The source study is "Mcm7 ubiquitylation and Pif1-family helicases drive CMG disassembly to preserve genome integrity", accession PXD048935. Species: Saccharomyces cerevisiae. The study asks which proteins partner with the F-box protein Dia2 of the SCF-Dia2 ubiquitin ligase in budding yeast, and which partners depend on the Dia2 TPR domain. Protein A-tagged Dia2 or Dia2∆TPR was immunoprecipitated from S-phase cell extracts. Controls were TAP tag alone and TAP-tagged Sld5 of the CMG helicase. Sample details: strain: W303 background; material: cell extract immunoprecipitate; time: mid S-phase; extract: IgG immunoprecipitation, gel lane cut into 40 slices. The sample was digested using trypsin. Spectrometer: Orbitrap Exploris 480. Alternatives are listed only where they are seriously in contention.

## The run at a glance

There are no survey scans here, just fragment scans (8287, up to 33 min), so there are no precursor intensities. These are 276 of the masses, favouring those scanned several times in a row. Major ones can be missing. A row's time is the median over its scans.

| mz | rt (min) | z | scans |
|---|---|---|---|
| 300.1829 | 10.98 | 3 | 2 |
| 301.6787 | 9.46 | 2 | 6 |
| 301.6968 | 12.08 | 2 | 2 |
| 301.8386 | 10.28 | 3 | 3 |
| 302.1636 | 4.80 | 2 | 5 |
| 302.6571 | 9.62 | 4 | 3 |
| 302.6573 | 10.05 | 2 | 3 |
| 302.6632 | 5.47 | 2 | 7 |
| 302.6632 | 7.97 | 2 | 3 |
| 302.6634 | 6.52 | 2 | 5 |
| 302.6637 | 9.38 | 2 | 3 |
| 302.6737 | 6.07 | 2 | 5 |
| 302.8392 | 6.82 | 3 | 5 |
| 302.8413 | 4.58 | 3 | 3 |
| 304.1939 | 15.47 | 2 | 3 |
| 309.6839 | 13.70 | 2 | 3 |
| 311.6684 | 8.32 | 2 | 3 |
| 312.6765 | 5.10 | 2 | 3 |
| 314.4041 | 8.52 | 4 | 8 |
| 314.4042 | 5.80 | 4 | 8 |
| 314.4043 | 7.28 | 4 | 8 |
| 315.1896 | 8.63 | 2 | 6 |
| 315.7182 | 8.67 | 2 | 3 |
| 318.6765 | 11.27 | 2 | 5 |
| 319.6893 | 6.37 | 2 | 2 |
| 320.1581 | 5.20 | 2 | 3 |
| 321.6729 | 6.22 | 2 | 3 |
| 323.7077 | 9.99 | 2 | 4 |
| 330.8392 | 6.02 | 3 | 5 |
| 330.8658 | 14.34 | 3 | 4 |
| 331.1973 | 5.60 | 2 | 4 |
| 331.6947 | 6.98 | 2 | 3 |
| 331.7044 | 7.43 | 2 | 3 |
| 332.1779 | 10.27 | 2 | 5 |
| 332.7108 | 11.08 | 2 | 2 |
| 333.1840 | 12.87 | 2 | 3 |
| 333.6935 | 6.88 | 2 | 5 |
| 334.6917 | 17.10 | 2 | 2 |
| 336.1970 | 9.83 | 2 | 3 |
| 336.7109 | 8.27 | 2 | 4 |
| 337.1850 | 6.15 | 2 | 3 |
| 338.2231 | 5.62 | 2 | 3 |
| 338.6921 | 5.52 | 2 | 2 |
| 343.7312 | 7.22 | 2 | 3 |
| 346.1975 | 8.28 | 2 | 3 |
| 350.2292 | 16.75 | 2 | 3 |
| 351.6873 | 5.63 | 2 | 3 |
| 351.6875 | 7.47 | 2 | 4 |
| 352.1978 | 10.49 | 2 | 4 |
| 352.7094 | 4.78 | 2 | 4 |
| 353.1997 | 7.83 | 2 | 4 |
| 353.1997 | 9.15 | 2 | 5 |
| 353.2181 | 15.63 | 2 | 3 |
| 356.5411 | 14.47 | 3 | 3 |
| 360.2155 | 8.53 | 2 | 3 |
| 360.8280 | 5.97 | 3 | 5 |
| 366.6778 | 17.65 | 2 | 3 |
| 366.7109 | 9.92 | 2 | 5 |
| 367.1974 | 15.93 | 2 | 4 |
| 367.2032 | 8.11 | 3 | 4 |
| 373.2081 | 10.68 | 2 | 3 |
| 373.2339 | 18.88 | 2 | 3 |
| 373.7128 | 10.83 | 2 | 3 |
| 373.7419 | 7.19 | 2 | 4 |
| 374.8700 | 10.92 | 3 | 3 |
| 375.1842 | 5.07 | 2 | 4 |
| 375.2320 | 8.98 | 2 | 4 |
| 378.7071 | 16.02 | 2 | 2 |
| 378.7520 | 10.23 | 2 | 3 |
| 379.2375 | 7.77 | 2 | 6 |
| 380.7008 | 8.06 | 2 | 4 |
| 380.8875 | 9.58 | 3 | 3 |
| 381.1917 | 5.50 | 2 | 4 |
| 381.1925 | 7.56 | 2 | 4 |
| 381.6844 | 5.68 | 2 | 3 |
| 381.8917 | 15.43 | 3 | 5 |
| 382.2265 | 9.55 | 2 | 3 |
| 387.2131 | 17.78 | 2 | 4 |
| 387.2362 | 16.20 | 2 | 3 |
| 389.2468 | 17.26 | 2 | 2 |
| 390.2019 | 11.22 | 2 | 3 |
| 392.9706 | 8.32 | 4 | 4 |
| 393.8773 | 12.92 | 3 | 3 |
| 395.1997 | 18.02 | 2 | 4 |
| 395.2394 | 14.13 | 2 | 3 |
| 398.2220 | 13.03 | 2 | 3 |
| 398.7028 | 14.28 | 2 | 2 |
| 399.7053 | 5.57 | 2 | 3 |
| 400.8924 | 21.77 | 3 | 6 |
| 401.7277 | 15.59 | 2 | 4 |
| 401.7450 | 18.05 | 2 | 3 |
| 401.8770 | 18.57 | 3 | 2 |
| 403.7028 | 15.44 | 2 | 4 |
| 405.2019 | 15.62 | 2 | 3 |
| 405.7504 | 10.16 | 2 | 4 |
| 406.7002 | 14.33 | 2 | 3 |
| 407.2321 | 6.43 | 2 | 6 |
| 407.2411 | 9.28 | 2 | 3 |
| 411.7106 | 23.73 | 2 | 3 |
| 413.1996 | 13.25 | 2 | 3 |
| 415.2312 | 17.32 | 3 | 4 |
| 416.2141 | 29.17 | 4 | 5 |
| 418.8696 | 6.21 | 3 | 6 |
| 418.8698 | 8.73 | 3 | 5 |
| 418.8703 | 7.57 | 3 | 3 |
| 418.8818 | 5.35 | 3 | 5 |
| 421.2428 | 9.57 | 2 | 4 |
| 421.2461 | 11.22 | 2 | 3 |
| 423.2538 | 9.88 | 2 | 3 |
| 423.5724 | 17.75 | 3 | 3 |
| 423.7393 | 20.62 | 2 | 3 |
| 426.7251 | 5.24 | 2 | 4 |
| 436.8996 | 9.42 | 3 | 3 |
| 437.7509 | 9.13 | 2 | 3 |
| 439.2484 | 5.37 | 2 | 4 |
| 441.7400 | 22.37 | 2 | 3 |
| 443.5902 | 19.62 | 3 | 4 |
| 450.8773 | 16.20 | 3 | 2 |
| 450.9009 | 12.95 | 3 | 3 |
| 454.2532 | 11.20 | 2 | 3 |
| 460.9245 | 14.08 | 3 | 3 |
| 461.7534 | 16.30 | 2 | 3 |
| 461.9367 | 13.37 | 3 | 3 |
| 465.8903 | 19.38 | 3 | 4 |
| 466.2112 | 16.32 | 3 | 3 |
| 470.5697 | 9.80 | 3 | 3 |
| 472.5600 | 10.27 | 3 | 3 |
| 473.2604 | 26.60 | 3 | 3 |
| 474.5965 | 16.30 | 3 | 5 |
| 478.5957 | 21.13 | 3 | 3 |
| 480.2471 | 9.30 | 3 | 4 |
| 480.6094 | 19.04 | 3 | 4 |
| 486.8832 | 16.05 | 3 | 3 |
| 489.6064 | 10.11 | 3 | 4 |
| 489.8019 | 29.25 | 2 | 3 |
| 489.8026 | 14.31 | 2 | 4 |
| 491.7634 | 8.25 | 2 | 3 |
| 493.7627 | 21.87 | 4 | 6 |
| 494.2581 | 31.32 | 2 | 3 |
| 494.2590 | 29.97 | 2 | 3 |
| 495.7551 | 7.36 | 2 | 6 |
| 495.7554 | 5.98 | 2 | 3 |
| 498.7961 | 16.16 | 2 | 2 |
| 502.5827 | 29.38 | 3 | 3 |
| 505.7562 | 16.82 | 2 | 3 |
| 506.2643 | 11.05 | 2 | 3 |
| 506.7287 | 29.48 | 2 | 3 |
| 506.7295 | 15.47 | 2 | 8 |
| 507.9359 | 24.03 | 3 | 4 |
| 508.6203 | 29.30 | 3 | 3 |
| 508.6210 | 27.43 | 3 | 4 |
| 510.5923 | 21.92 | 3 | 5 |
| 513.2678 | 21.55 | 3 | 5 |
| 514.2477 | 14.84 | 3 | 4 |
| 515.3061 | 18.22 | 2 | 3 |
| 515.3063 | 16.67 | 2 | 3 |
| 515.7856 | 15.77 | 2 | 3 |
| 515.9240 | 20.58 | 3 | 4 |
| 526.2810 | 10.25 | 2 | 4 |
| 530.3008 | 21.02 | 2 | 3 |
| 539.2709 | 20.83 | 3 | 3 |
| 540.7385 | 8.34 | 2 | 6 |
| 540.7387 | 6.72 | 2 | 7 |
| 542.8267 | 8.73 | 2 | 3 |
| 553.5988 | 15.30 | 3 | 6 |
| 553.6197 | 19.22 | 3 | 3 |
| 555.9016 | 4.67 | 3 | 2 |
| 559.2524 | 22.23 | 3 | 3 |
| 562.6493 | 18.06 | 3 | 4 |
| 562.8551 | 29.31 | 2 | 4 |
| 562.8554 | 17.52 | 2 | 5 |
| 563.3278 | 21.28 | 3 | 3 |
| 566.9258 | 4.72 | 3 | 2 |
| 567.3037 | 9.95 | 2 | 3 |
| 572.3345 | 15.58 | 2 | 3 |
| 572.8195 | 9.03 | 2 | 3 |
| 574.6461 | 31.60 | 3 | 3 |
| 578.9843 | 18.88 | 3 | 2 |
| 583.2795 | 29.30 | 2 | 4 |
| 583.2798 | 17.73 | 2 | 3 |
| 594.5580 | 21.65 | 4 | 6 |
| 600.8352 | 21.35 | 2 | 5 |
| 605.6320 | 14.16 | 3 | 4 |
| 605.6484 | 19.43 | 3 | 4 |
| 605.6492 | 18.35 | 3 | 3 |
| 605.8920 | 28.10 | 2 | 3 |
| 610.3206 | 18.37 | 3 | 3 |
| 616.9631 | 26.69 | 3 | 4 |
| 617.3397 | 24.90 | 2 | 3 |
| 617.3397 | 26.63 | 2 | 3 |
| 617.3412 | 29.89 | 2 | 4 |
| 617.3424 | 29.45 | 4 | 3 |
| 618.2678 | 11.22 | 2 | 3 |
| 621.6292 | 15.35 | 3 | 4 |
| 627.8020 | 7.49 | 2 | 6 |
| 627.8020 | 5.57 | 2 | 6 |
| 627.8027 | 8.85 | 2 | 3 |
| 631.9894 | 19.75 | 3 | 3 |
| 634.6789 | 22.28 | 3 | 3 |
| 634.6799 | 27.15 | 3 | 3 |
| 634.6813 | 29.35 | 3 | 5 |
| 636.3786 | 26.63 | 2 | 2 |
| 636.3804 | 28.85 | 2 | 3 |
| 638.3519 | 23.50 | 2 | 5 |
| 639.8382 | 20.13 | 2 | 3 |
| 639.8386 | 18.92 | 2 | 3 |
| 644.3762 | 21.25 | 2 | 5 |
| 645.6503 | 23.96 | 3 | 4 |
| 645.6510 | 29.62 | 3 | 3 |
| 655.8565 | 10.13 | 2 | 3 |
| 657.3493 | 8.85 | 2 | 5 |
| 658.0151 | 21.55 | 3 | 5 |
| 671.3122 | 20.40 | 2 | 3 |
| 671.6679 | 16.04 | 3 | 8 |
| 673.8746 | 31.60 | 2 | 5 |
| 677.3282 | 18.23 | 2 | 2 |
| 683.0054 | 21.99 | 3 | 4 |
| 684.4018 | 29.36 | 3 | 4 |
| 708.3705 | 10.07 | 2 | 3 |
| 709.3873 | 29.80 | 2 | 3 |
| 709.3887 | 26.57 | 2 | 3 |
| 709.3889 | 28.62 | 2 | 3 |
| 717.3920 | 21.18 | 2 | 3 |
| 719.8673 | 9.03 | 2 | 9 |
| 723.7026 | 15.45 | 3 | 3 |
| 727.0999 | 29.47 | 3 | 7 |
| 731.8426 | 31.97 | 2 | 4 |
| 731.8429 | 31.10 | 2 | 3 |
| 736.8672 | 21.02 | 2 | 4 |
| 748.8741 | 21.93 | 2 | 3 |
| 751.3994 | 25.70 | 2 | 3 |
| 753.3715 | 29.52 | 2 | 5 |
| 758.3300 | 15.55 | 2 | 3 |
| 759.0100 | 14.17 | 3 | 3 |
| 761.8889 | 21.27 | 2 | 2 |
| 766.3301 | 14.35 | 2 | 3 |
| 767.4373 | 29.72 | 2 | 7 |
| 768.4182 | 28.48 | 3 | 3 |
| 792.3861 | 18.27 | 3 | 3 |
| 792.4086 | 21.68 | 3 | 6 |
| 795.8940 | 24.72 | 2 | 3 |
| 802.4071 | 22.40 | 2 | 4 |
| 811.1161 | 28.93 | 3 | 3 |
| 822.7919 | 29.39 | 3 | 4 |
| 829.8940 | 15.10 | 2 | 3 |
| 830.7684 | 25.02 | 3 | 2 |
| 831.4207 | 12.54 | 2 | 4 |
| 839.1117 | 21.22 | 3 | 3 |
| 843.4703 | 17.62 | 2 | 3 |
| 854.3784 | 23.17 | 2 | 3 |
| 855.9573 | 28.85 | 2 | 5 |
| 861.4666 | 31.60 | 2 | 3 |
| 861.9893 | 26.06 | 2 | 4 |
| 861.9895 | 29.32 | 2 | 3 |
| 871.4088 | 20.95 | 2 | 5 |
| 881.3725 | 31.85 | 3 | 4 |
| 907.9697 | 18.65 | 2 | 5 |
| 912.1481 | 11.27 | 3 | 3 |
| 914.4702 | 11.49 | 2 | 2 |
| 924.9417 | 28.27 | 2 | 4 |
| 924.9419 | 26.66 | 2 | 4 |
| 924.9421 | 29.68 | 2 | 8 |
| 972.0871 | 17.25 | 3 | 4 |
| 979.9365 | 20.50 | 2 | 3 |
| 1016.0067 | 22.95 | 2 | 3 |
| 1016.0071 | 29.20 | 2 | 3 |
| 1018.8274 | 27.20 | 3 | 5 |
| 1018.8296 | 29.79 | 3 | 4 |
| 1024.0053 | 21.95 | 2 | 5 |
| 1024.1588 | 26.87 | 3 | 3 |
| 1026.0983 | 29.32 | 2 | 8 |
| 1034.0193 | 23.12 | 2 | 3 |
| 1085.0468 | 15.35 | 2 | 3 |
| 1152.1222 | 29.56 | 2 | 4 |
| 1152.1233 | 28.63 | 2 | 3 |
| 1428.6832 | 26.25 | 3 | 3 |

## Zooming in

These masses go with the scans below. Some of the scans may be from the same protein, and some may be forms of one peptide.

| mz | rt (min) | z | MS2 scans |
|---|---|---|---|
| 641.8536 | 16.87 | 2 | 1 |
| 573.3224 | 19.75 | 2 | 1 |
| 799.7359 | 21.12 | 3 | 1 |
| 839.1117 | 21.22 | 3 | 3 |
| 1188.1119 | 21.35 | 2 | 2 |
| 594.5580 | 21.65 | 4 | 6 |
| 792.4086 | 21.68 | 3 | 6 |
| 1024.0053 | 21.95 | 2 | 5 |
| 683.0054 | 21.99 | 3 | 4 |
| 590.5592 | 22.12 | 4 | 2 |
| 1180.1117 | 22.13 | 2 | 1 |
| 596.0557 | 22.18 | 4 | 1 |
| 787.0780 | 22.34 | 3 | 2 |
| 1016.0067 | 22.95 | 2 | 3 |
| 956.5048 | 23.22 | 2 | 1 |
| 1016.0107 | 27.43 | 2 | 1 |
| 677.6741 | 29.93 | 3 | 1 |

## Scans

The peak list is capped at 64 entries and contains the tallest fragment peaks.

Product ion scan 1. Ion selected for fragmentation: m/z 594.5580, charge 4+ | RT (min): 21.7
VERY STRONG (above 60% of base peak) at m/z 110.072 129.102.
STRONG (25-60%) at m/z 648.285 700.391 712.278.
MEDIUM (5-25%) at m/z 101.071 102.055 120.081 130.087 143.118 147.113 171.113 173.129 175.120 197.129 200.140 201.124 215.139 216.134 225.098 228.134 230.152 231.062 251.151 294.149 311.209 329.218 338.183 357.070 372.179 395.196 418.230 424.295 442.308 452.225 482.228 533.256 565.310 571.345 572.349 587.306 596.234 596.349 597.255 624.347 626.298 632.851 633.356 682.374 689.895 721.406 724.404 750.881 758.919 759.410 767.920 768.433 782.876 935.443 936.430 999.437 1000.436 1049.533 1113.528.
Candidate sequences: {"LSKLEEINLSHLSSLNDSTM[Oxidation]K": 0.99}
From: Protein DIA2 (DIA2, Q08496)
Assignments: {"imm(E)": 102.055, "imm(H)": 110.072, "y1-18": 129.102, "y1-17": 130.087, "y1": 147.113, "a2": 173.129, "b2": 201.124, "y2-64": 230.152, "y2": 294.149, "b3-18": 311.209, "b3": 329.218, "internal-LSH": 338.183, "internal-LEE": 372.179, "y3": 395.196, "y4-64": 418.230, "b4-18": 424.295, "b4": 442.308, "internal-NLSH": 452.225, "y4": 482.228, "y5-64": 533.256, "b5": 571.345, "y5": 597.255, "b11(2+)": 632.851, "b11(2+) iso1": 633.356, "b6-18": 682.374, "b6": 700.391}

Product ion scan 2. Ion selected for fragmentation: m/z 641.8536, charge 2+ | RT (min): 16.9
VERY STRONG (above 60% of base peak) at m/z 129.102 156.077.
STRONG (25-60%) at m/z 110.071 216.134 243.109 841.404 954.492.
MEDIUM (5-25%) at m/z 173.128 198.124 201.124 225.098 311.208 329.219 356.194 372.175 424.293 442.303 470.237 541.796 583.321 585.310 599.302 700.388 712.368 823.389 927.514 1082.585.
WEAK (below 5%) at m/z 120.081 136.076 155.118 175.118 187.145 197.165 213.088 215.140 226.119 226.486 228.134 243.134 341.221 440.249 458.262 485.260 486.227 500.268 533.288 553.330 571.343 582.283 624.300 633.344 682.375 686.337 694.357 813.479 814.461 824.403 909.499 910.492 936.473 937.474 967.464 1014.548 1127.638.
Compared with scan 1, this peptide measures about 1092.51 Da lighter. Recurring here: scan 1's b2, b3, b4, b5 and b6.
Candidate sequences: {"LSKLEEINLSH": 0.99}
From: Protein DIA2 (DIA2, Q08496)
Assignments: {"imm(H)": 110.071, "y1": 156.077, "a2": 173.128, "internal-SK-18": 198.124, "b2": 201.124, "internal-LE-28": 215.140, "internal-SK": 216.134, "y2-18": 225.098, "internal-IN": 228.134, "y2": 243.109, "internal-LE": 243.134, "b3-18": 311.208, "b3": 329.219, "internal-INL": 341.221, "y3": 356.194, "internal-LEE": 372.175, "b4-18": 424.293, "b4": 442.303, "internal-SKLE": 458.262, "y4": 470.237, "internal-LEEI": 485.260, "y9-17(2+)": 533.288, "y9(2+)": 541.796, "b5-18": 553.330, "b5": 571.343, "y5": 583.321, "y10(2+)": 585.310, "p-17(2+)": 633.344, "b6-18": 682.375, "y6-18": 694.357, "b6": 700.388, "y6": 712.368, "b7": 813.479, "y7-18": 823.389, "y7": 841.404, "b8-18": 909.499, "b8-17": 910.492, "b8": 927.514, "y8-18": 936.473, "y8": 954.492, "y9": 1082.585, "b10": 1127.638}

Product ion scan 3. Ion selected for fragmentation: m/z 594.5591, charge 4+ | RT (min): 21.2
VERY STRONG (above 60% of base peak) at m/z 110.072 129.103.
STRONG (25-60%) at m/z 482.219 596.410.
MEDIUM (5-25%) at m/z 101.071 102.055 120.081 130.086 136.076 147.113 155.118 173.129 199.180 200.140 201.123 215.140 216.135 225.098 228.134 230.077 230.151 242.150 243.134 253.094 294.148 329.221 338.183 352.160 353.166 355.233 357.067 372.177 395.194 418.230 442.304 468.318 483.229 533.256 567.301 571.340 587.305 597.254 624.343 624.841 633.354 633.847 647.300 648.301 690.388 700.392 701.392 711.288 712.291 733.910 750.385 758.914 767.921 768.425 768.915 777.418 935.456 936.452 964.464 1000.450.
Same precursor as scan 1. Recurring here: scan 1's b4, b5, b6, y1, y2, y3, y4 and y5.
Candidate sequences: {"LSKLEEINLSHLSSLNDSTM[Oxidation]K": 0.99}
From: Protein DIA2 (DIA2, Q08496)
Assignments: {"imm(E)": 102.055, "imm(H)": 110.072, "y1-18": 129.103, "y1-17": 130.086, "y1": 147.113, "a2": 173.129, "b2": 201.123, "y2-64": 230.151, "y2": 294.148, "b3": 329.221, "internal-LSH": 338.183, "internal-LEE": 372.177, "y3": 395.194, "y4-64": 418.230, "b4": 442.304, "y4": 482.219, "y5-64": 533.256, "b5": 571.340, "y5": 597.254, "b11-17(2+)": 624.343, "b11-17(2+) iso1": 624.841, "y6-64": 647.300, "b6": 700.392, "y6": 711.288, "b14-17(2+)": 767.921, "b14-17(2+) iso1": 768.425}

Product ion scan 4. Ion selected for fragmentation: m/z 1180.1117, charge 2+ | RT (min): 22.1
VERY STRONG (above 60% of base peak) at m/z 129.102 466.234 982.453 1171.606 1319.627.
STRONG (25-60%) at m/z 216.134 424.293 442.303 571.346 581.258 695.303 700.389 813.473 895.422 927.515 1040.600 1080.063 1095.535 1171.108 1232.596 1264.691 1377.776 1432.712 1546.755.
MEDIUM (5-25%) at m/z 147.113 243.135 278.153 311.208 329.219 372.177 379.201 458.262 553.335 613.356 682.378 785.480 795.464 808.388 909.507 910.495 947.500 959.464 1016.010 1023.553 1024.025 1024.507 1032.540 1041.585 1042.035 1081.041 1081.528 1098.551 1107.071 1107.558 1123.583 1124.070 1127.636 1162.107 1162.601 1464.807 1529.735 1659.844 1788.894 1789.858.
Compared with scan 1, the neutral mass is about 15.99 Da lighter. Recurring here: scan 1's b3, b4, b5, b6 and y1. Moved by the same mass: that scan's y2 to 278.153, y3 to 379.201, y4 to 466.234, y5 to 581.258.
Candidate sequences: {"LSKLEEINLSHLSSLNDSTMK": 0.99}
From: Protein DIA2 (DIA2, Q08496)
Assignments: {"y1-18": 129.102, "y1": 147.113, "internal-SK": 216.134, "internal-LE": 243.135, "y2": 278.153, "b3-18": 311.208, "b3": 329.219, "internal-LEE": 372.177, "y3": 379.201, "b4-18": 424.293, "b4": 442.303, "internal-SKLE": 458.262, "y4": 466.234, "b5-18": 553.335, "b5": 571.346, "y5": 581.258, "b6-18": 682.378, "y6": 695.303, "b6": 700.389, "a7": 785.480, "b7-18": 795.464, "y7": 808.388, "b7": 813.473, "y8": 895.422, "b8-18": 909.507, "b8-17": 910.495, "b8": 927.515, "b17(2+)": 947.500, "y17(2+)": 959.464, "y9": 982.453, "y18(2+)": 1016.010, "b19-18(2+)": 1032.540, "b9": 1040.600, "y19(2+)": 1080.063, "y10": 1095.535, "b20-17(2+)": 1098.551, "b20(2+)": 1107.071, "b10": 1127.636, "p-18(2+)": 1171.108, "p-17(2+)": 1171.606, "y11": 1232.596, "b11": 1264.691, "y12": 1319.627, "b12": 1377.776, "y13": 1432.712, "b13": 1464.807, "y14-17": 1529.735, "y14": 1546.755, "y15": 1659.844, "y16": 1788.894}

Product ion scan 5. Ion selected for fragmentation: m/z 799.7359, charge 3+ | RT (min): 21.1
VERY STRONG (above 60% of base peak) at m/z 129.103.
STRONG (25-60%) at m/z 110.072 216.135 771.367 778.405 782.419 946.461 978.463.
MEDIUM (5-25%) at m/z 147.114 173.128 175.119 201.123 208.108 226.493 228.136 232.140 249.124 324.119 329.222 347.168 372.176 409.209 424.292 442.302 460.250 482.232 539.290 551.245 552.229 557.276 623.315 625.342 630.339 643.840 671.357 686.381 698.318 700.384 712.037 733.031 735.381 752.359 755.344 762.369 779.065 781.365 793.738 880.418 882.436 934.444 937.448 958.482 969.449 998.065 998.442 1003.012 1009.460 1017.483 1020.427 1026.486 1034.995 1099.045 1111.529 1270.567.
Candidate sequences: {"LSKLEEINLSHLSSLNDSTM[Oxidation]K + a sodium ion in place of a proton (+21.982 Da) (site open)": 0.40}
From: Protein DIA2 (DIA2, Q08496), if the peptide is right
Assignments: {"imm(H)": 110.072, "y1-18": 129.103, "y1": 147.114, "a2": 173.128, "b2": 201.123, "b3": 329.222, "b4-18": 424.292, "b4": 442.302, "y4": 482.232, "b11(2+)": 643.840, "b12(2+)": 700.384, "y19(3+)": 733.031, "b13-17(2+)": 735.381, "b14-18(2+)": 778.405, "p-18(3+)": 793.738, "y9-64": 934.444, "y17-64(2+)": 946.461, "b17(2+)": 958.482, "y17-18(2+)": 969.449, "y17(2+)": 978.463, "y9": 998.442, "y18-17(2+)": 1026.486, "y18(2+)": 1034.995, "y19(2+)": 1099.045, "y10": 1111.529}

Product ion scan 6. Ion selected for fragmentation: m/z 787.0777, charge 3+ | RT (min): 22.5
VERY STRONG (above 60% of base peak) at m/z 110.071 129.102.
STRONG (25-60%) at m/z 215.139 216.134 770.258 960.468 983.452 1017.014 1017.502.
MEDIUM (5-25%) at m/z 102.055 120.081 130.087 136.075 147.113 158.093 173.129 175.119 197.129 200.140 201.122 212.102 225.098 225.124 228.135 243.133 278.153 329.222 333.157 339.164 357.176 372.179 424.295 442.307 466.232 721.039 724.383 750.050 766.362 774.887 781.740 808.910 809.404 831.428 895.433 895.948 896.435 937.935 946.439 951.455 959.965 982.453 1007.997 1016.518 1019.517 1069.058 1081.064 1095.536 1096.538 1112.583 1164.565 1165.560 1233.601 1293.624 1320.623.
Same neutral mass as scan 4, in a different charge state and at about the same time. Shared peaks include scan 4's b3, b4, y1, y2, y4, y8, y9 and y10.
Candidate sequences: {"LSKLEEINLSHLSSLNDSTMK": 0.90}
From: Protein DIA2 (DIA2, Q08496)
Assignments: {"imm(E)": 102.055, "imm(H)": 110.071, "y1-18": 129.102, "y1-17": 130.087, "y1": 147.113, "a2": 173.129, "b2": 201.122, "y2": 278.153, "b3": 329.222, "internal-EIN-18": 339.164, "internal-EIN": 357.176, "internal-LEE": 372.179, "b4-18": 424.295, "b4": 442.307, "y4": 466.232, "b13-17(2+)": 724.383, "y8": 895.433, "y9": 982.453, "y10": 1095.536}

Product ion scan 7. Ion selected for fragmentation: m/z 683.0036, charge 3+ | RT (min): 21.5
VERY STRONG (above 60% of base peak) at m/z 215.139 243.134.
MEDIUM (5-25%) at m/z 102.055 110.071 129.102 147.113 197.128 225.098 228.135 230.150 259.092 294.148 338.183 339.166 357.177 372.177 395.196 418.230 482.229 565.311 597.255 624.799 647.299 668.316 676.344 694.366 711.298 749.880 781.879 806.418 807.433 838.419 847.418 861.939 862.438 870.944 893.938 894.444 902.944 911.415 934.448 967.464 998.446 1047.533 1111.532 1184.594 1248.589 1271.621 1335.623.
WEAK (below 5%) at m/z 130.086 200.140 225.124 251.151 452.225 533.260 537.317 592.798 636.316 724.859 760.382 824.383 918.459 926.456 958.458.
Compared with scan 1, the neutral mass is about 328.21 Da lighter. The peaks in common include that scan's y1, y2, y3, y4 and y5. Shifted by that mass: scan 1's b5 to 243.134 (b2 here), b6 to 372.177 (b3 here).
Candidate sequences: {"LEEINLSHLSSLNDSTM[Oxidation]K": 0.99}
From: Protein DIA2 (DIA2, Q08496)
Assignments: {"imm(E)": 102.055, "imm(H)": 110.071, "y1-18": 129.102, "y1-17": 130.086, "y1": 147.113, "internal-IN-28": 200.140, "a2": 215.139, "internal-SH": 225.098, "b2-18": 225.124, "internal-IN": 228.135, "y2-64": 230.150, "b2": 243.134, "internal-HL": 251.151, "internal-EE": 259.092, "y2": 294.148, "internal-LSH": 338.183, "internal-EIN-18": 339.166, "internal-EIN": 357.177, "b3": 372.177, "y3": 395.196, "y4-64": 418.230, "internal-NLSH": 452.225, "y4": 482.229, "y5-64": 533.260, "y11-64(2+)": 592.798, "y5": 597.255, "y11(2+)": 624.799, "y12-64(2+)": 636.316, "y6-64": 647.299, "y12(2+)": 668.316, "y6": 711.298, "y13(2+)": 724.859, "y14-64(2+)": 749.880, "y7-64": 760.382, "y14(2+)": 781.879, "y15-64(2+)": 806.418, "y7": 824.383, "y15(2+)": 838.419, "y8-64": 847.418, "y16-64(2+)": 870.944, "y16-18(2+)": 893.938, "y16-18(2+) iso1": 894.444, "y16(2+)": 902.944, "y8": 911.415, "y9-64": 934.448, "y17-18(2+)": 958.458, "y17(2+)": 967.464, "y9": 998.446, "y10-64": 1047.533, "y10": 1111.532, "y11-64": 1184.594, "y11": 1248.589, "y12-64": 1271.621, "y12": 1335.623}

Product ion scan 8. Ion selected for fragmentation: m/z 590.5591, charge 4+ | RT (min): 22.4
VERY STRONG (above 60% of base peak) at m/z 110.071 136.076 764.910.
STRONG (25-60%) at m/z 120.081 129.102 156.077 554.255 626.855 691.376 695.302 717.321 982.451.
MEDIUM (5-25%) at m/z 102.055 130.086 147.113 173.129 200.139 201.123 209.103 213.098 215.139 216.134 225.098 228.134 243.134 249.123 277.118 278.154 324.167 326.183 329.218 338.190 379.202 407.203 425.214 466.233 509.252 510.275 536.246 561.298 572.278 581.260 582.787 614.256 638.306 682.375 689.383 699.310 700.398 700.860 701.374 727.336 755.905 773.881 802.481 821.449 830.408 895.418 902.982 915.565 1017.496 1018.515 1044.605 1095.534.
The same neutral mass as scan 4, in a different charge state and at about the same time. Shared peaks include that scan's y2, y3, y4, y5, y6, y8, y9 and y10.
Candidate sequences: {"LSKLEEINLSHLSSLNDSTMK": 0.99}
From: Protein DIA2 (DIA2, Q08496)
Assignments: {"imm(E)": 102.055, "imm(H)": 110.071, "y1-18": 129.102, "y1-17": 130.086, "y1": 147.113, "a2": 173.129, "b2": 201.123, "y2": 278.154, "b3": 329.218, "y3": 379.202, "y4": 466.233, "y5": 581.260, "b6-18": 682.375, "y6": 695.302, "y14(2+)": 773.881, "y8": 895.418, "y9": 982.451, "y10": 1095.534}
Likely also present: HSVTEYIFEAHEIIKREEK, charge 4, m/z 590.31; its peaks: b2 225.098, b3 324.167, b4 425.214, b5 554.255, y4 561.298, b6 717.321, y6 802.481, b7 830.408, y7 915.565, y8 1044.605

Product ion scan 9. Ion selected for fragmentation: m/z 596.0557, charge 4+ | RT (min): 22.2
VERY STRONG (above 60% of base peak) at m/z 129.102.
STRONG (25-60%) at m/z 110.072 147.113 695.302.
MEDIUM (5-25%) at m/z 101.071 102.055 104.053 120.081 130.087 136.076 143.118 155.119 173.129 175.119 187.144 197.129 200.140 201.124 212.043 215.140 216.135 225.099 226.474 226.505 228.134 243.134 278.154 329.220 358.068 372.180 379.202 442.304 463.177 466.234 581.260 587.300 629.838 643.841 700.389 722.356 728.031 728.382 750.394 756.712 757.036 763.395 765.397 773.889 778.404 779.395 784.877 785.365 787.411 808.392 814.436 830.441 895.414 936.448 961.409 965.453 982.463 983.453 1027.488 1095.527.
Against scan 6, this peptide measures about 21.98 Da heavier. The peaks in common include that scan's b3, b4, y1, y2, y4, y8, y9 and y10.
Candidate sequences: {"LSKLEEINLSHLSSLNDSTMK with a sodium ion in place of a proton (+21.982 Da); the site is not settled": 0.90}
From: Protein DIA2 (DIA2, Q08496)
Assignments: {"imm(E)": 102.055, "imm(M)": 104.053, "imm(H)": 110.072, "y1-18": 129.102, "y1-17": 130.087, "y1": 147.113, "a2": 173.129, "internal-IN-28": 200.140, "b2": 201.124, "internal-LE-28": 215.140, "internal-SK": 216.135, "internal-SH": 225.099, "internal-IN": 228.134, "internal-LE": 243.134, "y2": 278.154, "b3": 329.220, "y3": 379.202, "b4": 442.304, "y4": 466.234, "y5": 581.260, "b11(2+)": 643.841, "y6": 695.302, "b12(2+)": 700.389, "y20(3+)": 756.712, "y14(2+)": 773.889, "b14-18(2+)": 778.404, "b14(2+)": 787.411, "y7": 808.392, "y8": 895.414, "y9": 982.463, "y10": 1095.527}

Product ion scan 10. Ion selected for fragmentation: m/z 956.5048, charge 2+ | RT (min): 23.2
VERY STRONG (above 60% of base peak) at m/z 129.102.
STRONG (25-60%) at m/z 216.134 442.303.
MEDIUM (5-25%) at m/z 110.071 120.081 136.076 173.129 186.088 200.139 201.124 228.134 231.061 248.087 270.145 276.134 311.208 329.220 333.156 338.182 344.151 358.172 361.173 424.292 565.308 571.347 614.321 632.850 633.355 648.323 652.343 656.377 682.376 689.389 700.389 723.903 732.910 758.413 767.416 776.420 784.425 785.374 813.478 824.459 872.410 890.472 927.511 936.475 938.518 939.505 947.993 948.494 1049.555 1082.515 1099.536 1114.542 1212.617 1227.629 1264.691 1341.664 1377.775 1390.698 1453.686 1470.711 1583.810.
Relative to scan 8, the neutral mass is about 447.21 Da lighter. Recurring here: scan 8's b2 and b3. Moved by the same mass: that scan's y6 to 248.087 (y2 here), y10 to 648.323 (y6 here).
Candidate sequences: {"LSKLEEINLSHLSSLND": 0.99}
From: Protein DIA2 (DIA2, Q08496)
Assignments: {"imm(H)": 110.071, "a2": 173.129, "internal-IN-28": 200.139, "b2": 201.124, "internal-SK": 216.134, "internal-IN": 228.134, "y2-17": 231.061, "y2": 248.087, "b3-18": 311.208, "b3": 329.220, "internal-LSH": 338.182, "y3": 361.173, "b4-18": 424.292, "b4": 442.303, "b5": 571.347, "b11(2+)": 632.850, "b11(2+) iso1": 633.355, "y6": 648.323, "b6-18": 682.376, "b12(2+)": 689.389, "b6": 700.389, "b13-18(2+)": 723.903, "b13(2+)": 732.910, "b14-18(2+)": 767.416, "b14(2+)": 776.420, "y7": 785.374, "b7": 813.478, "b15-17(2+)": 824.459, "y8": 872.410, "b8": 927.511, "p-17(2+)": 947.993, "p-17(2+) iso1": 948.494, "y10-17": 1082.515, "y10": 1099.536, "y11": 1212.617, "b11": 1264.691, "y12": 1341.664, "b12": 1377.775, "y13-17": 1453.686, "y13": 1470.711, "y14": 1583.810}

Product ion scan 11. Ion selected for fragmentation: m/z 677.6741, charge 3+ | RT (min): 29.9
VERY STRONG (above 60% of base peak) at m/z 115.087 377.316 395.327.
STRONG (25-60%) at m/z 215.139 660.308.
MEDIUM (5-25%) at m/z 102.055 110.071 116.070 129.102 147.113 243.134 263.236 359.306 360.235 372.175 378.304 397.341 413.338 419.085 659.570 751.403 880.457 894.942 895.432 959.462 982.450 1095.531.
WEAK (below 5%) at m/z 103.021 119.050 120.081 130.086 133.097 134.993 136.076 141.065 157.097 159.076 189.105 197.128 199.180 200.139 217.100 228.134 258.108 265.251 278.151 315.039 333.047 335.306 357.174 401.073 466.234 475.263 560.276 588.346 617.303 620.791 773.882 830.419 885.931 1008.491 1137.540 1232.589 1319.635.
Against scan 7, the neutral mass is about 15.99 Da lighter. The peaks in common include scan 7's b2, b3 and y1. Shifted by that mass: that scan's y2 to 278.151, y4 to 466.234, y8 to 895.432, y9 to 982.450, y10 to 1095.531.
Candidate sequences: {"LEEINLSHLSSLNDSTMK": 0.99}
From: Protein DIA2 (DIA2, Q08496)
Assignments: {"imm(E)": 102.055, "imm(H)": 110.071, "y1-18": 129.102, "y1-17": 130.086, "y1": 147.113, "a2": 215.139, "b2": 243.134, "y2": 278.151, "internal-EIN": 357.174, "b3": 372.175, "y4": 466.234, "y12(2+)": 660.308, "y14(2+)": 773.882, "y15(2+)": 830.419, "y16-18(2+)": 885.931, "y16(2+)": 894.942, "y8": 895.432, "y17(2+)": 959.462, "y9": 982.450, "y10": 1095.531, "y11": 1232.589, "y12": 1319.635}

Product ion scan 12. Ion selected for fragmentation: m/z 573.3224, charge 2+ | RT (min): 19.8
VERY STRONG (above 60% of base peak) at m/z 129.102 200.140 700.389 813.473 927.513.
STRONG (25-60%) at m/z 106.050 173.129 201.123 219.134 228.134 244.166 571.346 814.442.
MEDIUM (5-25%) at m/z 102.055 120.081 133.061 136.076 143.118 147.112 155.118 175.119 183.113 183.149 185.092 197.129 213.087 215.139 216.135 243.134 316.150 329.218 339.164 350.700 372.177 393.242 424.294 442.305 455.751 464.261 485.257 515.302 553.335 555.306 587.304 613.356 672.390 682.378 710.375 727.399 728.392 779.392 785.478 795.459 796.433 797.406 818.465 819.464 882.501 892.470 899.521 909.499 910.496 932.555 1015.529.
Against scan 2, the neutral mass is about 137.06 Da lighter. The peaks in common include that scan's b2, b3, b4, b5, b6, b7 and b8. Shifted by that mass: that scan's y2 to 106.050 (y1 here), y3 to 219.134 (y2 here).
Candidate sequences: {"LSKLEEINLS": 0.99}
From: Protein DIA2 (DIA2, Q08496)
Assignments: {"imm(E)": 102.055, "y1": 106.050, "a2": 173.129, "b2-18": 183.113, "internal-IN-28": 200.140, "b2": 201.123, "internal-LE-28": 215.139, "internal-SK": 216.135, "y2": 219.134, "internal-IN": 228.134, "internal-LE": 243.134, "y3-17": 316.150, "b3": 329.218, "b6(2+)": 350.700, "internal-LEE": 372.177, "b4-18": 424.294, "b4": 442.305, "b8-17(2+)": 455.751, "b8(2+)": 464.261, "b5-18": 553.335, "b5": 571.346, "a6": 672.390, "b6-18": 682.378, "b6": 700.389, "a7": 785.478, "b7-18": 795.459, "b7": 813.473, "a8": 899.521, "b8-18": 909.499, "b8-17": 910.496, "b8": 927.513, "y9-17": 1015.529}

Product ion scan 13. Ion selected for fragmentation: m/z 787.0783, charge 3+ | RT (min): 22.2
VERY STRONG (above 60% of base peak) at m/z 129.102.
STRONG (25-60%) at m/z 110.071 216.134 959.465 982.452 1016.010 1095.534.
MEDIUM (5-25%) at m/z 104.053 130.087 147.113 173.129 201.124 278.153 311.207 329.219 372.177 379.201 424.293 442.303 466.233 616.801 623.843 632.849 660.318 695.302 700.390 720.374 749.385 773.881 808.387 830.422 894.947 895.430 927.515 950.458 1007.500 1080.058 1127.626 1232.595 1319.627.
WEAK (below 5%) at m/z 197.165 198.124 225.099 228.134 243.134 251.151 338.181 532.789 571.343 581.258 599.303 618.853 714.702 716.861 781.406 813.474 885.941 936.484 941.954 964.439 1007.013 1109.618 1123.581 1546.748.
Same precursor as scan 6 and at about the same time. Recurring here: scan 6's b2, b3, b4, y1, y2, y4, y9 and y10.
Candidate sequences: {"LSKLEEINLSHLSSLNDSTMK": 0.99}
From: Protein DIA2 (DIA2, Q08496)
Assignments: {"imm(M)": 104.053, "imm(H)": 110.071, "y1-18": 129.102, "y1-17": 130.087, "y1": 147.113, "a2": 173.129, "internal-SK-18": 198.124, "b2": 201.124, "internal-SK": 216.134, "internal-SH": 225.099, "internal-IN": 228.134, "internal-LE": 243.134, "internal-HL": 251.151, "y2": 278.153, "b3-18": 311.207, "b3": 329.219, "internal-LSH": 338.181, "internal-LEE": 372.177, "y3": 379.201, "b4-18": 424.293, "b4": 442.303, "y4": 466.233, "b5": 571.343, "y5": 581.258, "y11(2+)": 616.801, "b11-18(2+)": 623.843, "b11(2+)": 632.849, "y12(2+)": 660.318, "y6": 695.302, "b6": 700.390, "y13(2+)": 716.861, "y19(3+)": 720.374, "y20(3+)": 749.385, "y14(2+)": 773.881, "p-17(3+)": 781.406, "y7": 808.387, "b7": 813.474, "y15(2+)": 830.422, "y16-18(2+)": 885.941, "y16(2+)": 894.947, "b8": 927.515, "y17-18(2+)": 950.458, "y17(2+)": 959.465, "y9-18": 964.439, "y9": 982.452, "y18-17(2+)": 1007.500, "y18(2+)": 1016.010, "y19(2+)": 1080.058, "y10": 1095.534, "b10-18": 1109.618, "y20(2+)": 1123.581, "b10": 1127.626, "y11": 1232.595, "y12": 1319.627, "y14": 1546.748}

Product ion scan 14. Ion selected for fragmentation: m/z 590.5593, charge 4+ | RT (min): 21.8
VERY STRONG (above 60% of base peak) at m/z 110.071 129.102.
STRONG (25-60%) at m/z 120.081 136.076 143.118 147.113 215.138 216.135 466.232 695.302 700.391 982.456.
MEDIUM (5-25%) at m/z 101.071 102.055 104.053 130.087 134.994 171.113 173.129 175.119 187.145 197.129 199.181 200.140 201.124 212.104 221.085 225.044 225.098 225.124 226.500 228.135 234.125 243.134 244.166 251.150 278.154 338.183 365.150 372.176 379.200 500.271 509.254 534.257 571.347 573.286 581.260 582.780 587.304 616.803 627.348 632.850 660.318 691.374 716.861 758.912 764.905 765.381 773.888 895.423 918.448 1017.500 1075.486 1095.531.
The same neutral mass as scan 4, in a different charge state and at about the same time. Recurring here: scan 4's y2, y3, y4, y5, y6, y8, y9 and y10.
Candidate sequences: {"LSKLEEINLSHLSSLNDSTMK": 0.99}
From: Protein DIA2 (DIA2, Q08496)
Assignments: {"imm(E)": 102.055, "imm(M)": 104.053, "imm(H)": 110.071, "y1-18": 129.102, "y1-17": 130.087, "y1": 147.113, "a2": 173.129, "b2": 201.124, "y2": 278.154, "internal-LSH": 338.183, "internal-LEE": 372.176, "y3": 379.200, "y4": 466.232, "internal-KLEE": 500.271, "b5": 571.347, "y5": 581.260, "y11(2+)": 616.803, "b11(2+)": 632.850, "y12(2+)": 660.318, "y6": 695.302, "b6": 700.391, "y13(2+)": 716.861, "y14(2+)": 773.888, "y8": 895.423, "y9": 982.456, "y10": 1095.531}

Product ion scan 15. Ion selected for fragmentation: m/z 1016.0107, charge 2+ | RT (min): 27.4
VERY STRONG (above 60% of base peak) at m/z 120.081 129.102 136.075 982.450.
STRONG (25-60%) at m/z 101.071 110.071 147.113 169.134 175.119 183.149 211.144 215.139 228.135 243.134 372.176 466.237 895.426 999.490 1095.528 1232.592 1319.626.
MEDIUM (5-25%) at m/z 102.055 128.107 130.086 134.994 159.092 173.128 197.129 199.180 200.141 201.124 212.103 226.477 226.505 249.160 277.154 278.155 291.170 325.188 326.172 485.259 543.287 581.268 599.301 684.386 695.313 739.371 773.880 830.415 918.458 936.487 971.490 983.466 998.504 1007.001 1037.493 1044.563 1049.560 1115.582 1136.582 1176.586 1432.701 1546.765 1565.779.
The same neutral mass as scan 11, in a different charge state, but 2 min earlier. The peaks in common include that scan's y4, y8, y9, y10, y11, y12, y14(2+) and y15(2+).
Candidate sequences: {"LEEINLSHLSSLNDSTMK": 0.99}
From: Protein DIA2 (DIA2, Q08496)
Assignments: {"imm(E)": 102.055, "imm(H)": 110.071, "y1-18": 129.102, "y1-17": 130.086, "y1": 147.113, "internal-LS-28": 173.128, "internal-IN-28": 200.141, "internal-LS": 201.124, "a2": 215.139, "internal-IN": 228.135, "b2": 243.134, "y2": 278.155, "b3": 372.176, "y4": 466.237, "b4": 485.259, "y5": 581.268, "b5": 599.301, "y6": 695.313, "y14(2+)": 773.880, "y15(2+)": 830.415, "y8": 895.426, "b8-18": 918.458, "b8": 936.487, "y9": 982.450, "p-18(2+)": 1007.001, "b9": 1049.560, "y10": 1095.528, "b10": 1136.582, "y11": 1232.592, "y12": 1319.626, "y13": 1432.701, "y14": 1546.765, "b14": 1565.779}

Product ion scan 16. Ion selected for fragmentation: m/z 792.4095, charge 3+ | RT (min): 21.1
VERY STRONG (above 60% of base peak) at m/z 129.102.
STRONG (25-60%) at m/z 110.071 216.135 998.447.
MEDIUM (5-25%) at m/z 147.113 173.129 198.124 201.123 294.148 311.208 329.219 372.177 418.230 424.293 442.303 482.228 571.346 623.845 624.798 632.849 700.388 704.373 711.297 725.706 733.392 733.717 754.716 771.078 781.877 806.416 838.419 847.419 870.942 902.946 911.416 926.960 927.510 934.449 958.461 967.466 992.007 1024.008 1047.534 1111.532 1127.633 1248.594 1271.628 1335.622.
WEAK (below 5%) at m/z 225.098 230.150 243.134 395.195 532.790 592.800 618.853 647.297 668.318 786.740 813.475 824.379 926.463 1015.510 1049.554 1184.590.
Same neutral mass as scan 3, at another charge and at about the same time. Recurring here: scan 3's b4, b5, b6, y1, y2, y3, y4 and y6.
Candidate sequences: {"LSKLEEINLSHLSSLNDSTM[Oxidation]K": 0.99}
From: Protein DIA2 (DIA2, Q08496)
Assignments: {"imm(H)": 110.071, "y1-18": 129.102, "y1": 147.113, "a2": 173.129, "internal-SK-18": 198.124, "b2": 201.123, "internal-SK": 216.135, "internal-SH": 225.098, "y2-64": 230.150, "internal-LE": 243.134, "y2": 294.148, "b3-18": 311.208, "b3": 329.219, "internal-LEE": 372.177, "y3": 395.195, "y4-64": 418.230, "b4-18": 424.293, "b4": 442.303, "y4": 482.228, "b5": 571.346, "y11-64(2+)": 592.800, "b11-18(2+)": 623.845, "y11(2+)": 624.798, "b11(2+)": 632.849, "y6-64": 647.297, "y12(2+)": 668.318, "b6": 700.388, "y6": 711.297, "y19(3+)": 725.706, "y20(3+)": 754.716, "p-64(3+)": 771.078, "y14(2+)": 781.877, "p-17(3+)": 786.740, "y15-64(2+)": 806.416, "b7": 813.475, "y7": 824.379, "y15(2+)": 838.419, "y8-64": 847.419, "y16-64(2+)": 870.942, "y16(2+)": 902.946, "y8": 911.416, "b8": 927.510, "y9-64": 934.449, "y17-18(2+)": 958.461, "y17(2+)": 967.466, "y18-64(2+)": 992.007, "y9": 998.447, "y18(2+)": 1024.008, "y10-64": 1047.534, "y10": 1111.532, "b10": 1127.633, "y11-64": 1184.590, "y11": 1248.594, "y12-64": 1271.628, "y12": 1335.622}

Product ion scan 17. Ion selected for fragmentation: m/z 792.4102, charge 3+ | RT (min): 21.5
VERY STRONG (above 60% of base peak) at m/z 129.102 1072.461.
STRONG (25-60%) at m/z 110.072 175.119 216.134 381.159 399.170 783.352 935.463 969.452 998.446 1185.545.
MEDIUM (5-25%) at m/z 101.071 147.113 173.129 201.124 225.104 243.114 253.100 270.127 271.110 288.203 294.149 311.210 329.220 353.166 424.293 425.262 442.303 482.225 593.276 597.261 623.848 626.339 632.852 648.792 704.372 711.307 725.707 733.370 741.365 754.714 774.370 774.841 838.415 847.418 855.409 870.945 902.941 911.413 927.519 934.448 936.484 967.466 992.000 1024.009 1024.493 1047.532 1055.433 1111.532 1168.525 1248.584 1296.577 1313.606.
Same neutral mass as scan 3, in a different charge state and at about the same time. Recurring here: that scan's b2, b3, b4, y1, y2, y4 and y5.
Candidate sequences: {"LSKLEEINLSHLSSLNDSTM[Oxidation]K": 0.99}
From: Protein DIA2 (DIA2, Q08496)
Assignments: {"imm(H)": 110.072, "y1-18": 129.102, "y1": 147.113, "a2": 173.129, "b2": 201.124, "y2": 294.149, "b3-18": 311.210, "b3": 329.220, "b4-18": 424.293, "b4": 442.303, "y4": 482.225, "y5": 597.261, "b11-18(2+)": 623.848, "b11(2+)": 632.852, "y6": 711.307, "y19(3+)": 725.707, "y20(3+)": 754.714, "y15(2+)": 838.415, "y8-64": 847.418, "y16-64(2+)": 870.945, "y16(2+)": 902.941, "y8": 911.413, "b8": 927.519, "y9-64": 934.448, "y17-64(2+)": 935.463, "y17(2+)": 967.466, "y18-64(2+)": 992.000, "y9": 998.446, "y18(2+)": 1024.009, "y10-64": 1047.532, "y10": 1111.532, "y11": 1248.584}

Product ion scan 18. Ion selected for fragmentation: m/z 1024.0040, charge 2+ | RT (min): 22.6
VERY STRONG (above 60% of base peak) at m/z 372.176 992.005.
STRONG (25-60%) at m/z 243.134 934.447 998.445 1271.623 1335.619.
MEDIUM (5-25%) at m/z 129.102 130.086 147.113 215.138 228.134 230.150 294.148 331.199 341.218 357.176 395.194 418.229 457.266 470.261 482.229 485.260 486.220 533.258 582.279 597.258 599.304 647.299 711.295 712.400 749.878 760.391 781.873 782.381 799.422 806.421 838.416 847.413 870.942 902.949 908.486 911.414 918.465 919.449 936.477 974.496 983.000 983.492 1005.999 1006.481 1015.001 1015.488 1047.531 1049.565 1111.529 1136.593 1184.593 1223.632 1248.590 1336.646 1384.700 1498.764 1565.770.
The same neutral mass as scan 7, in a different charge state. The peaks in common include that scan's y8, y9, y10, y11, y12, y14(2+), y15(2+) and y16(2+).
Candidate sequences: {"LEEINLSHLSSLNDSTM[Oxidation]K": 0.99}
From: Protein DIA2 (DIA2, Q08496)
Assignments: {"y1-18": 129.102, "y1-17": 130.086, "y1": 147.113, "a2": 215.138, "internal-IN": 228.134, "y2-64": 230.150, "b2": 243.134, "y2": 294.148, "y3-64": 331.199, "internal-INL": 341.218, "internal-EIN": 357.176, "b3": 372.176, "y3": 395.194, "y4-64": 418.229, "a4": 457.266, "internal-EINL": 470.261, "y4": 482.229, "b4": 485.260, "internal-EEIN": 486.220, "y5-64": 533.258, "b5-17": 582.279, "y5": 597.258, "b5": 599.304, "y6-64": 647.299, "y6": 711.295, "y14-64(2+)": 749.878, "y14(2+)": 781.873, "y14(2+) iso1": 782.381, "b7": 799.422, "y15-64(2+)": 806.421, "y15(2+)": 838.416, "y8-64": 847.413, "y16-64(2+)": 870.942, "y16(2+)": 902.949, "a8": 908.486, "y8": 911.414, "b8-18": 918.465, "b8-17": 919.449, "y9-64": 934.447, "b8": 936.477, "p-64(2+)": 992.005, "y9": 998.445, "p-18(2+)": 1015.001, "p-17(2+)": 1015.488, "y10-64": 1047.531, "b9": 1049.565, "y10": 1111.529, "b10": 1136.593, "y11-64": 1184.593, "b11": 1223.632, "y11": 1248.590, "y12-64": 1271.623, "y12": 1335.619, "y13-64": 1384.700, "b14": 1565.770}

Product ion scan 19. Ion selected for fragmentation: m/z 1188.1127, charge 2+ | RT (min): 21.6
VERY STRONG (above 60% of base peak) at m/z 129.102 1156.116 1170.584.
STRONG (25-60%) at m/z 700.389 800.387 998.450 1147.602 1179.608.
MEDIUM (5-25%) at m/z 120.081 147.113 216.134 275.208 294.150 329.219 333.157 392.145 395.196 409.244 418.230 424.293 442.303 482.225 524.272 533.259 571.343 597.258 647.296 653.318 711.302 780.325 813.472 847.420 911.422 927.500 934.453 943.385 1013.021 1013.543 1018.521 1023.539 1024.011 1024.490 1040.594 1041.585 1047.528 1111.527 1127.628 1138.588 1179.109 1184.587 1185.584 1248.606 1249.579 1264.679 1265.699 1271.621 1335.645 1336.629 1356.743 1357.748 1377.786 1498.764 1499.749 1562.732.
The same neutral mass as scan 17, at another charge and at about the same time. The peaks in common include that scan's y4, y5, y6, y8, y9, y10, y11 and y18(2+).
Candidate sequences: {"LSKLEEINLSHLSSLNDSTM[Oxidation]K": 0.99}
From: Protein DIA2 (DIA2, Q08496)
Assignments: {"y1-18": 129.102, "y1": 147.113, "y2": 294.150, "b3": 329.219, "y3": 395.196, "y4-64": 418.230, "b4-18": 424.293, "b4": 442.303, "y4": 482.225, "y5-64": 533.259, "b5": 571.343, "y5": 597.258, "y6-64": 647.296, "b6": 700.389, "y6": 711.302, "b7": 813.472, "y8-64": 847.420, "y8": 911.422, "b8": 927.500, "y9-64": 934.453, "y9": 998.450, "y18(2+)": 1024.011, "b9": 1040.594, "y10-64": 1047.528, "y10": 1111.527, "b10": 1127.628, "p-64(2+)": 1156.116, "p-18(2+)": 1179.109, "p-17(2+)": 1179.608, "y11-64": 1184.587, "y11-64 iso1": 1185.584, "y11": 1248.606, "b11": 1264.679, "y12-64": 1271.621, "y12": 1335.645, "b12": 1377.786, "y14": 1562.732}

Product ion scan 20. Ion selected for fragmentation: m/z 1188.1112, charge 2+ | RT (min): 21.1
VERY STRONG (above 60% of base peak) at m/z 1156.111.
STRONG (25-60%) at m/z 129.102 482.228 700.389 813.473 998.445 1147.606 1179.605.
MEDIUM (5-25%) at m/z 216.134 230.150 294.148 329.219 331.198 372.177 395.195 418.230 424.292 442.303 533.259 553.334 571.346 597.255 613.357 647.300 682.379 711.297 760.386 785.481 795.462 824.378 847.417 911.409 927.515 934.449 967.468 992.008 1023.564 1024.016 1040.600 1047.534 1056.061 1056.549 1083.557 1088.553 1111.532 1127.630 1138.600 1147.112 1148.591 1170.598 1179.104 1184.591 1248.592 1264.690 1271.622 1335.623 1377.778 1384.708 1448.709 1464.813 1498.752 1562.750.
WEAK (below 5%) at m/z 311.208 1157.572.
Same neutral mass as scan 3, at another charge and at about the same time. The peaks in common include that scan's b4, b5, b6, y2, y3, y4, y5 and y6.
Candidate sequences: {"LSKLEEINLSHLSSLNDSTM[Oxidation]K": 0.99}
From: Protein DIA2 (DIA2, Q08496)
Assignments: {"y1-18": 129.102, "internal-SK": 216.134, "y2-64": 230.150, "y2": 294.148, "b3-18": 311.208, "b3": 329.219, "y3-64": 331.198, "internal-LEE": 372.177, "y3": 395.195, "y4-64": 418.230, "b4-18": 424.292, "b4": 442.303, "y4": 482.228, "y5-64": 533.259, "b5-18": 553.334, "b5": 571.346, "y5": 597.255, "y6-64": 647.300, "b6-18": 682.379, "b6": 700.389, "y6": 711.297, "y7-64": 760.386, "a7": 785.481, "b7-18": 795.462, "b7": 813.473, "y7": 824.378, "y8-64": 847.417, "y8": 911.409, "b8": 927.515, "y9-64": 934.449, "y17(2+)": 967.468, "y9": 998.445, "b9-17": 1023.564, "b9": 1040.600, "y10-64": 1047.534, "y10": 1111.532, "b10": 1127.630, "p-64(2+)": 1156.111, "p-18(2+)": 1179.104, "p-17(2+)": 1179.605, "y11-64": 1184.591, "y11": 1248.592, "b11": 1264.690, "y12-64": 1271.622, "y12": 1335.623, "b12": 1377.778, "y13-64": 1384.708, "y13": 1448.709, "b13": 1464.813, "y14-64": 1498.752, "y14": 1562.750}

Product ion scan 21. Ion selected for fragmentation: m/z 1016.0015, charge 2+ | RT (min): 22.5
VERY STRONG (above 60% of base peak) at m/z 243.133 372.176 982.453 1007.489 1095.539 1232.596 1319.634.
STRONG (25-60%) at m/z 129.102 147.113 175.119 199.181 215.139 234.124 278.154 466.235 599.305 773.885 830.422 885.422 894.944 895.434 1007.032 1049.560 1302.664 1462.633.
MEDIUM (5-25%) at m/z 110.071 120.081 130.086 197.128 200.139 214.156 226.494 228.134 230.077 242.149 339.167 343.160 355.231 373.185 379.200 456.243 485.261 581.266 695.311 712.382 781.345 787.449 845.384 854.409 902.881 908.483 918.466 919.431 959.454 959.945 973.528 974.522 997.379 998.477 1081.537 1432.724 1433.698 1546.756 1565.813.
Same neutral mass as scan 11, in a different charge state, but 7 min earlier. The peaks in common include that scan's y9, y10, y11, y12, y14(2+), y15(2+), y16(2+) and y17(2+).
Candidate sequences: {"LEEINLSHLSSLNDSTMK": 0.90}
From: Protein DIA2 (DIA2, Q08496)
Assignments: {"imm(H)": 110.071, "y1-18": 129.102, "y1-17": 130.086, "y1": 147.113, "internal-IN-28": 200.139, "a2": 215.139, "internal-IN": 228.134, "internal-ND": 230.077, "b2": 243.133, "y2": 278.154, "internal-LND": 343.160, "b3": 372.176, "y3": 379.200, "y4": 466.235, "b4": 485.261, "y5": 581.266, "b5": 599.305, "y6": 695.311, "b6": 712.382, "y14(2+)": 773.885, "y15(2+)": 830.422, "y16(2+)": 894.944, "y8": 895.434, "b8-18": 918.466, "y17(2+)": 959.454, "y9": 982.453, "p-17(2+)": 1007.489, "b9": 1049.560, "y10": 1095.539, "y11": 1232.596, "y12": 1319.634, "y13": 1432.724, "y14": 1546.756}

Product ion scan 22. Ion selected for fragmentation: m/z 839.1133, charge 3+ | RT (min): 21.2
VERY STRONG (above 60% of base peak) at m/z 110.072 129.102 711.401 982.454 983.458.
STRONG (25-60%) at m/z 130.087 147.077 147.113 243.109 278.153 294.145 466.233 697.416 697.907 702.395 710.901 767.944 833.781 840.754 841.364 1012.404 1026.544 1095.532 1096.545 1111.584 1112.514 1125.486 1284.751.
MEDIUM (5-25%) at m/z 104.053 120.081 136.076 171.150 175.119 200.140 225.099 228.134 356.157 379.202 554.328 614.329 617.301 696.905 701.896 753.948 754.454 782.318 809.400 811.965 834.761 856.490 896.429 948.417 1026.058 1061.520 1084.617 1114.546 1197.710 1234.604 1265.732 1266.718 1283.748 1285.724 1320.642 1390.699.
Relative to scan 13, the neutral mass is about 156.10 Da heavier. The peaks in common include scan 13's y1, y2, y3, y4, y9 and y10. Moved by the same mass, divided by the ion's charge: scan 13's b6 to 856.490 (b7 here), b11(2+) to 710.901 (b12(2+) here).
Candidate sequences: {"RLSKLEEINLSHLSSLNDSTMK": 0.90}
From: Protein DIA2 (DIA2, Q08496)
Assignments: {"imm(M)": 104.053, "imm(H)": 110.072, "y1-18": 129.102, "y1-17": 130.087, "y1": 147.113, "y2": 278.153, "y3": 379.202, "y4": 466.233, "b12-18(2+)": 701.896, "b12-17(2+)": 702.395, "b12(2+)": 710.901, "b7": 856.490, "y9": 982.454, "y9 iso1": 983.458, "y10": 1095.532, "b11-18": 1265.732, "b11-17": 1266.718}

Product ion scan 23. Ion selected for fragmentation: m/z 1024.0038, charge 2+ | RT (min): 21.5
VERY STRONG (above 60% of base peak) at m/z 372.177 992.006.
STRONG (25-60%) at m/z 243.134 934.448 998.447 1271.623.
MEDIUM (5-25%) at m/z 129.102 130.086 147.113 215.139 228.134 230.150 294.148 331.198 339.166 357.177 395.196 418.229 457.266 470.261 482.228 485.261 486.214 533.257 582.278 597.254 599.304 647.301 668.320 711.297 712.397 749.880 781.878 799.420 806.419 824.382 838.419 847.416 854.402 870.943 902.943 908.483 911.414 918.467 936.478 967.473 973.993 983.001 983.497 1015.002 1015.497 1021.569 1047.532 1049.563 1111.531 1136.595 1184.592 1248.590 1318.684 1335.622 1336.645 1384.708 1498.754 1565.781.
The same precursor as scan 18. Shared peaks include scan 18's y8, y9, y10, y11, y12, y14(2+), y15(2+) and y16(2+).
Candidate sequences: {"LEEINLSHLSSLNDSTM[Oxidation]K": 0.99}
From: Protein DIA2 (DIA2, Q08496)
Assignments: {"y1-18": 129.102, "y1-17": 130.086, "y1": 147.113, "a2": 215.139, "internal-IN": 228.134, "y2-64": 230.150, "b2": 243.134, "y2": 294.148, "y3-64": 331.198, "internal-EIN-18": 339.166, "internal-EIN": 357.177, "b3": 372.177, "y3": 395.196, "y4-64": 418.229, "a4": 457.266, "internal-EINL": 470.261, "y4": 482.228, "b4": 485.261, "y5-64": 533.257, "b5-17": 582.278, "y5": 597.254, "b5": 599.304, "y6-64": 647.301, "y12(2+)": 668.320, "y6": 711.297, "y14-64(2+)": 749.880, "y14(2+)": 781.878, "b7": 799.420, "y15-64(2+)": 806.419, "y7": 824.382, "y15(2+)": 838.419, "y8-64": 847.416, "y16-64(2+)": 870.943, "y16(2+)": 902.943, "a8": 908.483, "y8": 911.414, "b8-18": 918.467, "y9-64": 934.448, "b8": 936.478, "p-64(2+)": 992.006, "y9": 998.447, "p-18(2+)": 1015.002, "p-17(2+)": 1015.497, "a9": 1021.569, "y10-64": 1047.532, "b9": 1049.563, "y10": 1111.531, "b10": 1136.595, "y11-64": 1184.592, "y11": 1248.590, "y12-64": 1271.623, "y12": 1335.622, "y13-64": 1384.708, "y14-64": 1498.754, "b14": 1565.781}

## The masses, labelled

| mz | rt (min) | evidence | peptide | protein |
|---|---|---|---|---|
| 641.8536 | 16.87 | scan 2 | LSKLEEINLSH | DIA2 |
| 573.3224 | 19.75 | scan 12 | LSKLEEINLS | DIA2 |
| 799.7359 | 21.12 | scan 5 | LSKLEEINLSHLSSLNDSTM[Oxidation]K with a sodium ion in place of a proton (+21.982 Da) (unlocalised) (only a guess) | DIA2, if the peptide is right |
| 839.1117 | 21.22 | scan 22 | RLSKLEEINLSHLSSLNDSTMK | DIA2 |
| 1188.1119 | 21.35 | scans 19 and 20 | LSKLEEINLSHLSSLNDSTM[Oxidation]K | DIA2 |
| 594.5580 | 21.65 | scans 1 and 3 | LSKLEEINLSHLSSLNDSTM[Oxidation]K | DIA2 |
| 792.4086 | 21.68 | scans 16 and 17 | LSKLEEINLSHLSSLNDSTM[Oxidation]K | DIA2 |
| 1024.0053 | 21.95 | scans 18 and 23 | LEEINLSHLSSLNDSTM[Oxidation]K | DIA2 |
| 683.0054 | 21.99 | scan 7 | LEEINLSHLSSLNDSTM[Oxidation]K | DIA2 |
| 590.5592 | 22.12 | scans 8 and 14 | LSKLEEINLSHLSSLNDSTMK | DIA2 |
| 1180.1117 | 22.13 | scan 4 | LSKLEEINLSHLSSLNDSTMK | DIA2 |
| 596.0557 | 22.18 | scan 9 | LSKLEEINLSHLSSLNDSTMK + a sodium ion in place of a proton (+21.982 Da) (site open) | DIA2 |
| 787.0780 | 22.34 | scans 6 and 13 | LSKLEEINLSHLSSLNDSTMK | DIA2 |
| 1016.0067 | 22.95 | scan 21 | LEEINLSHLSSLNDSTMK | DIA2 |
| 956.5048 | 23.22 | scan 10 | LSKLEEINLSHLSSLND | DIA2 |
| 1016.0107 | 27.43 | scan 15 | LEEINLSHLSSLNDSTMK | DIA2 |
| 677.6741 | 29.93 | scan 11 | LEEINLSHLSSLNDSTMK | DIA2 |

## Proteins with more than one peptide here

- Scans 1, 2, 3, 4, 6, 7, 8, 9, 10, 11, 12, 13, 14, 15, 16, 17, 18, 19, 20, 21, 22 and 23: 6 peptides of Protein DIA2 (DIA2, Q08496). These scans cover residues 615-636 of its 732 residues. Scan 5 may belong here too.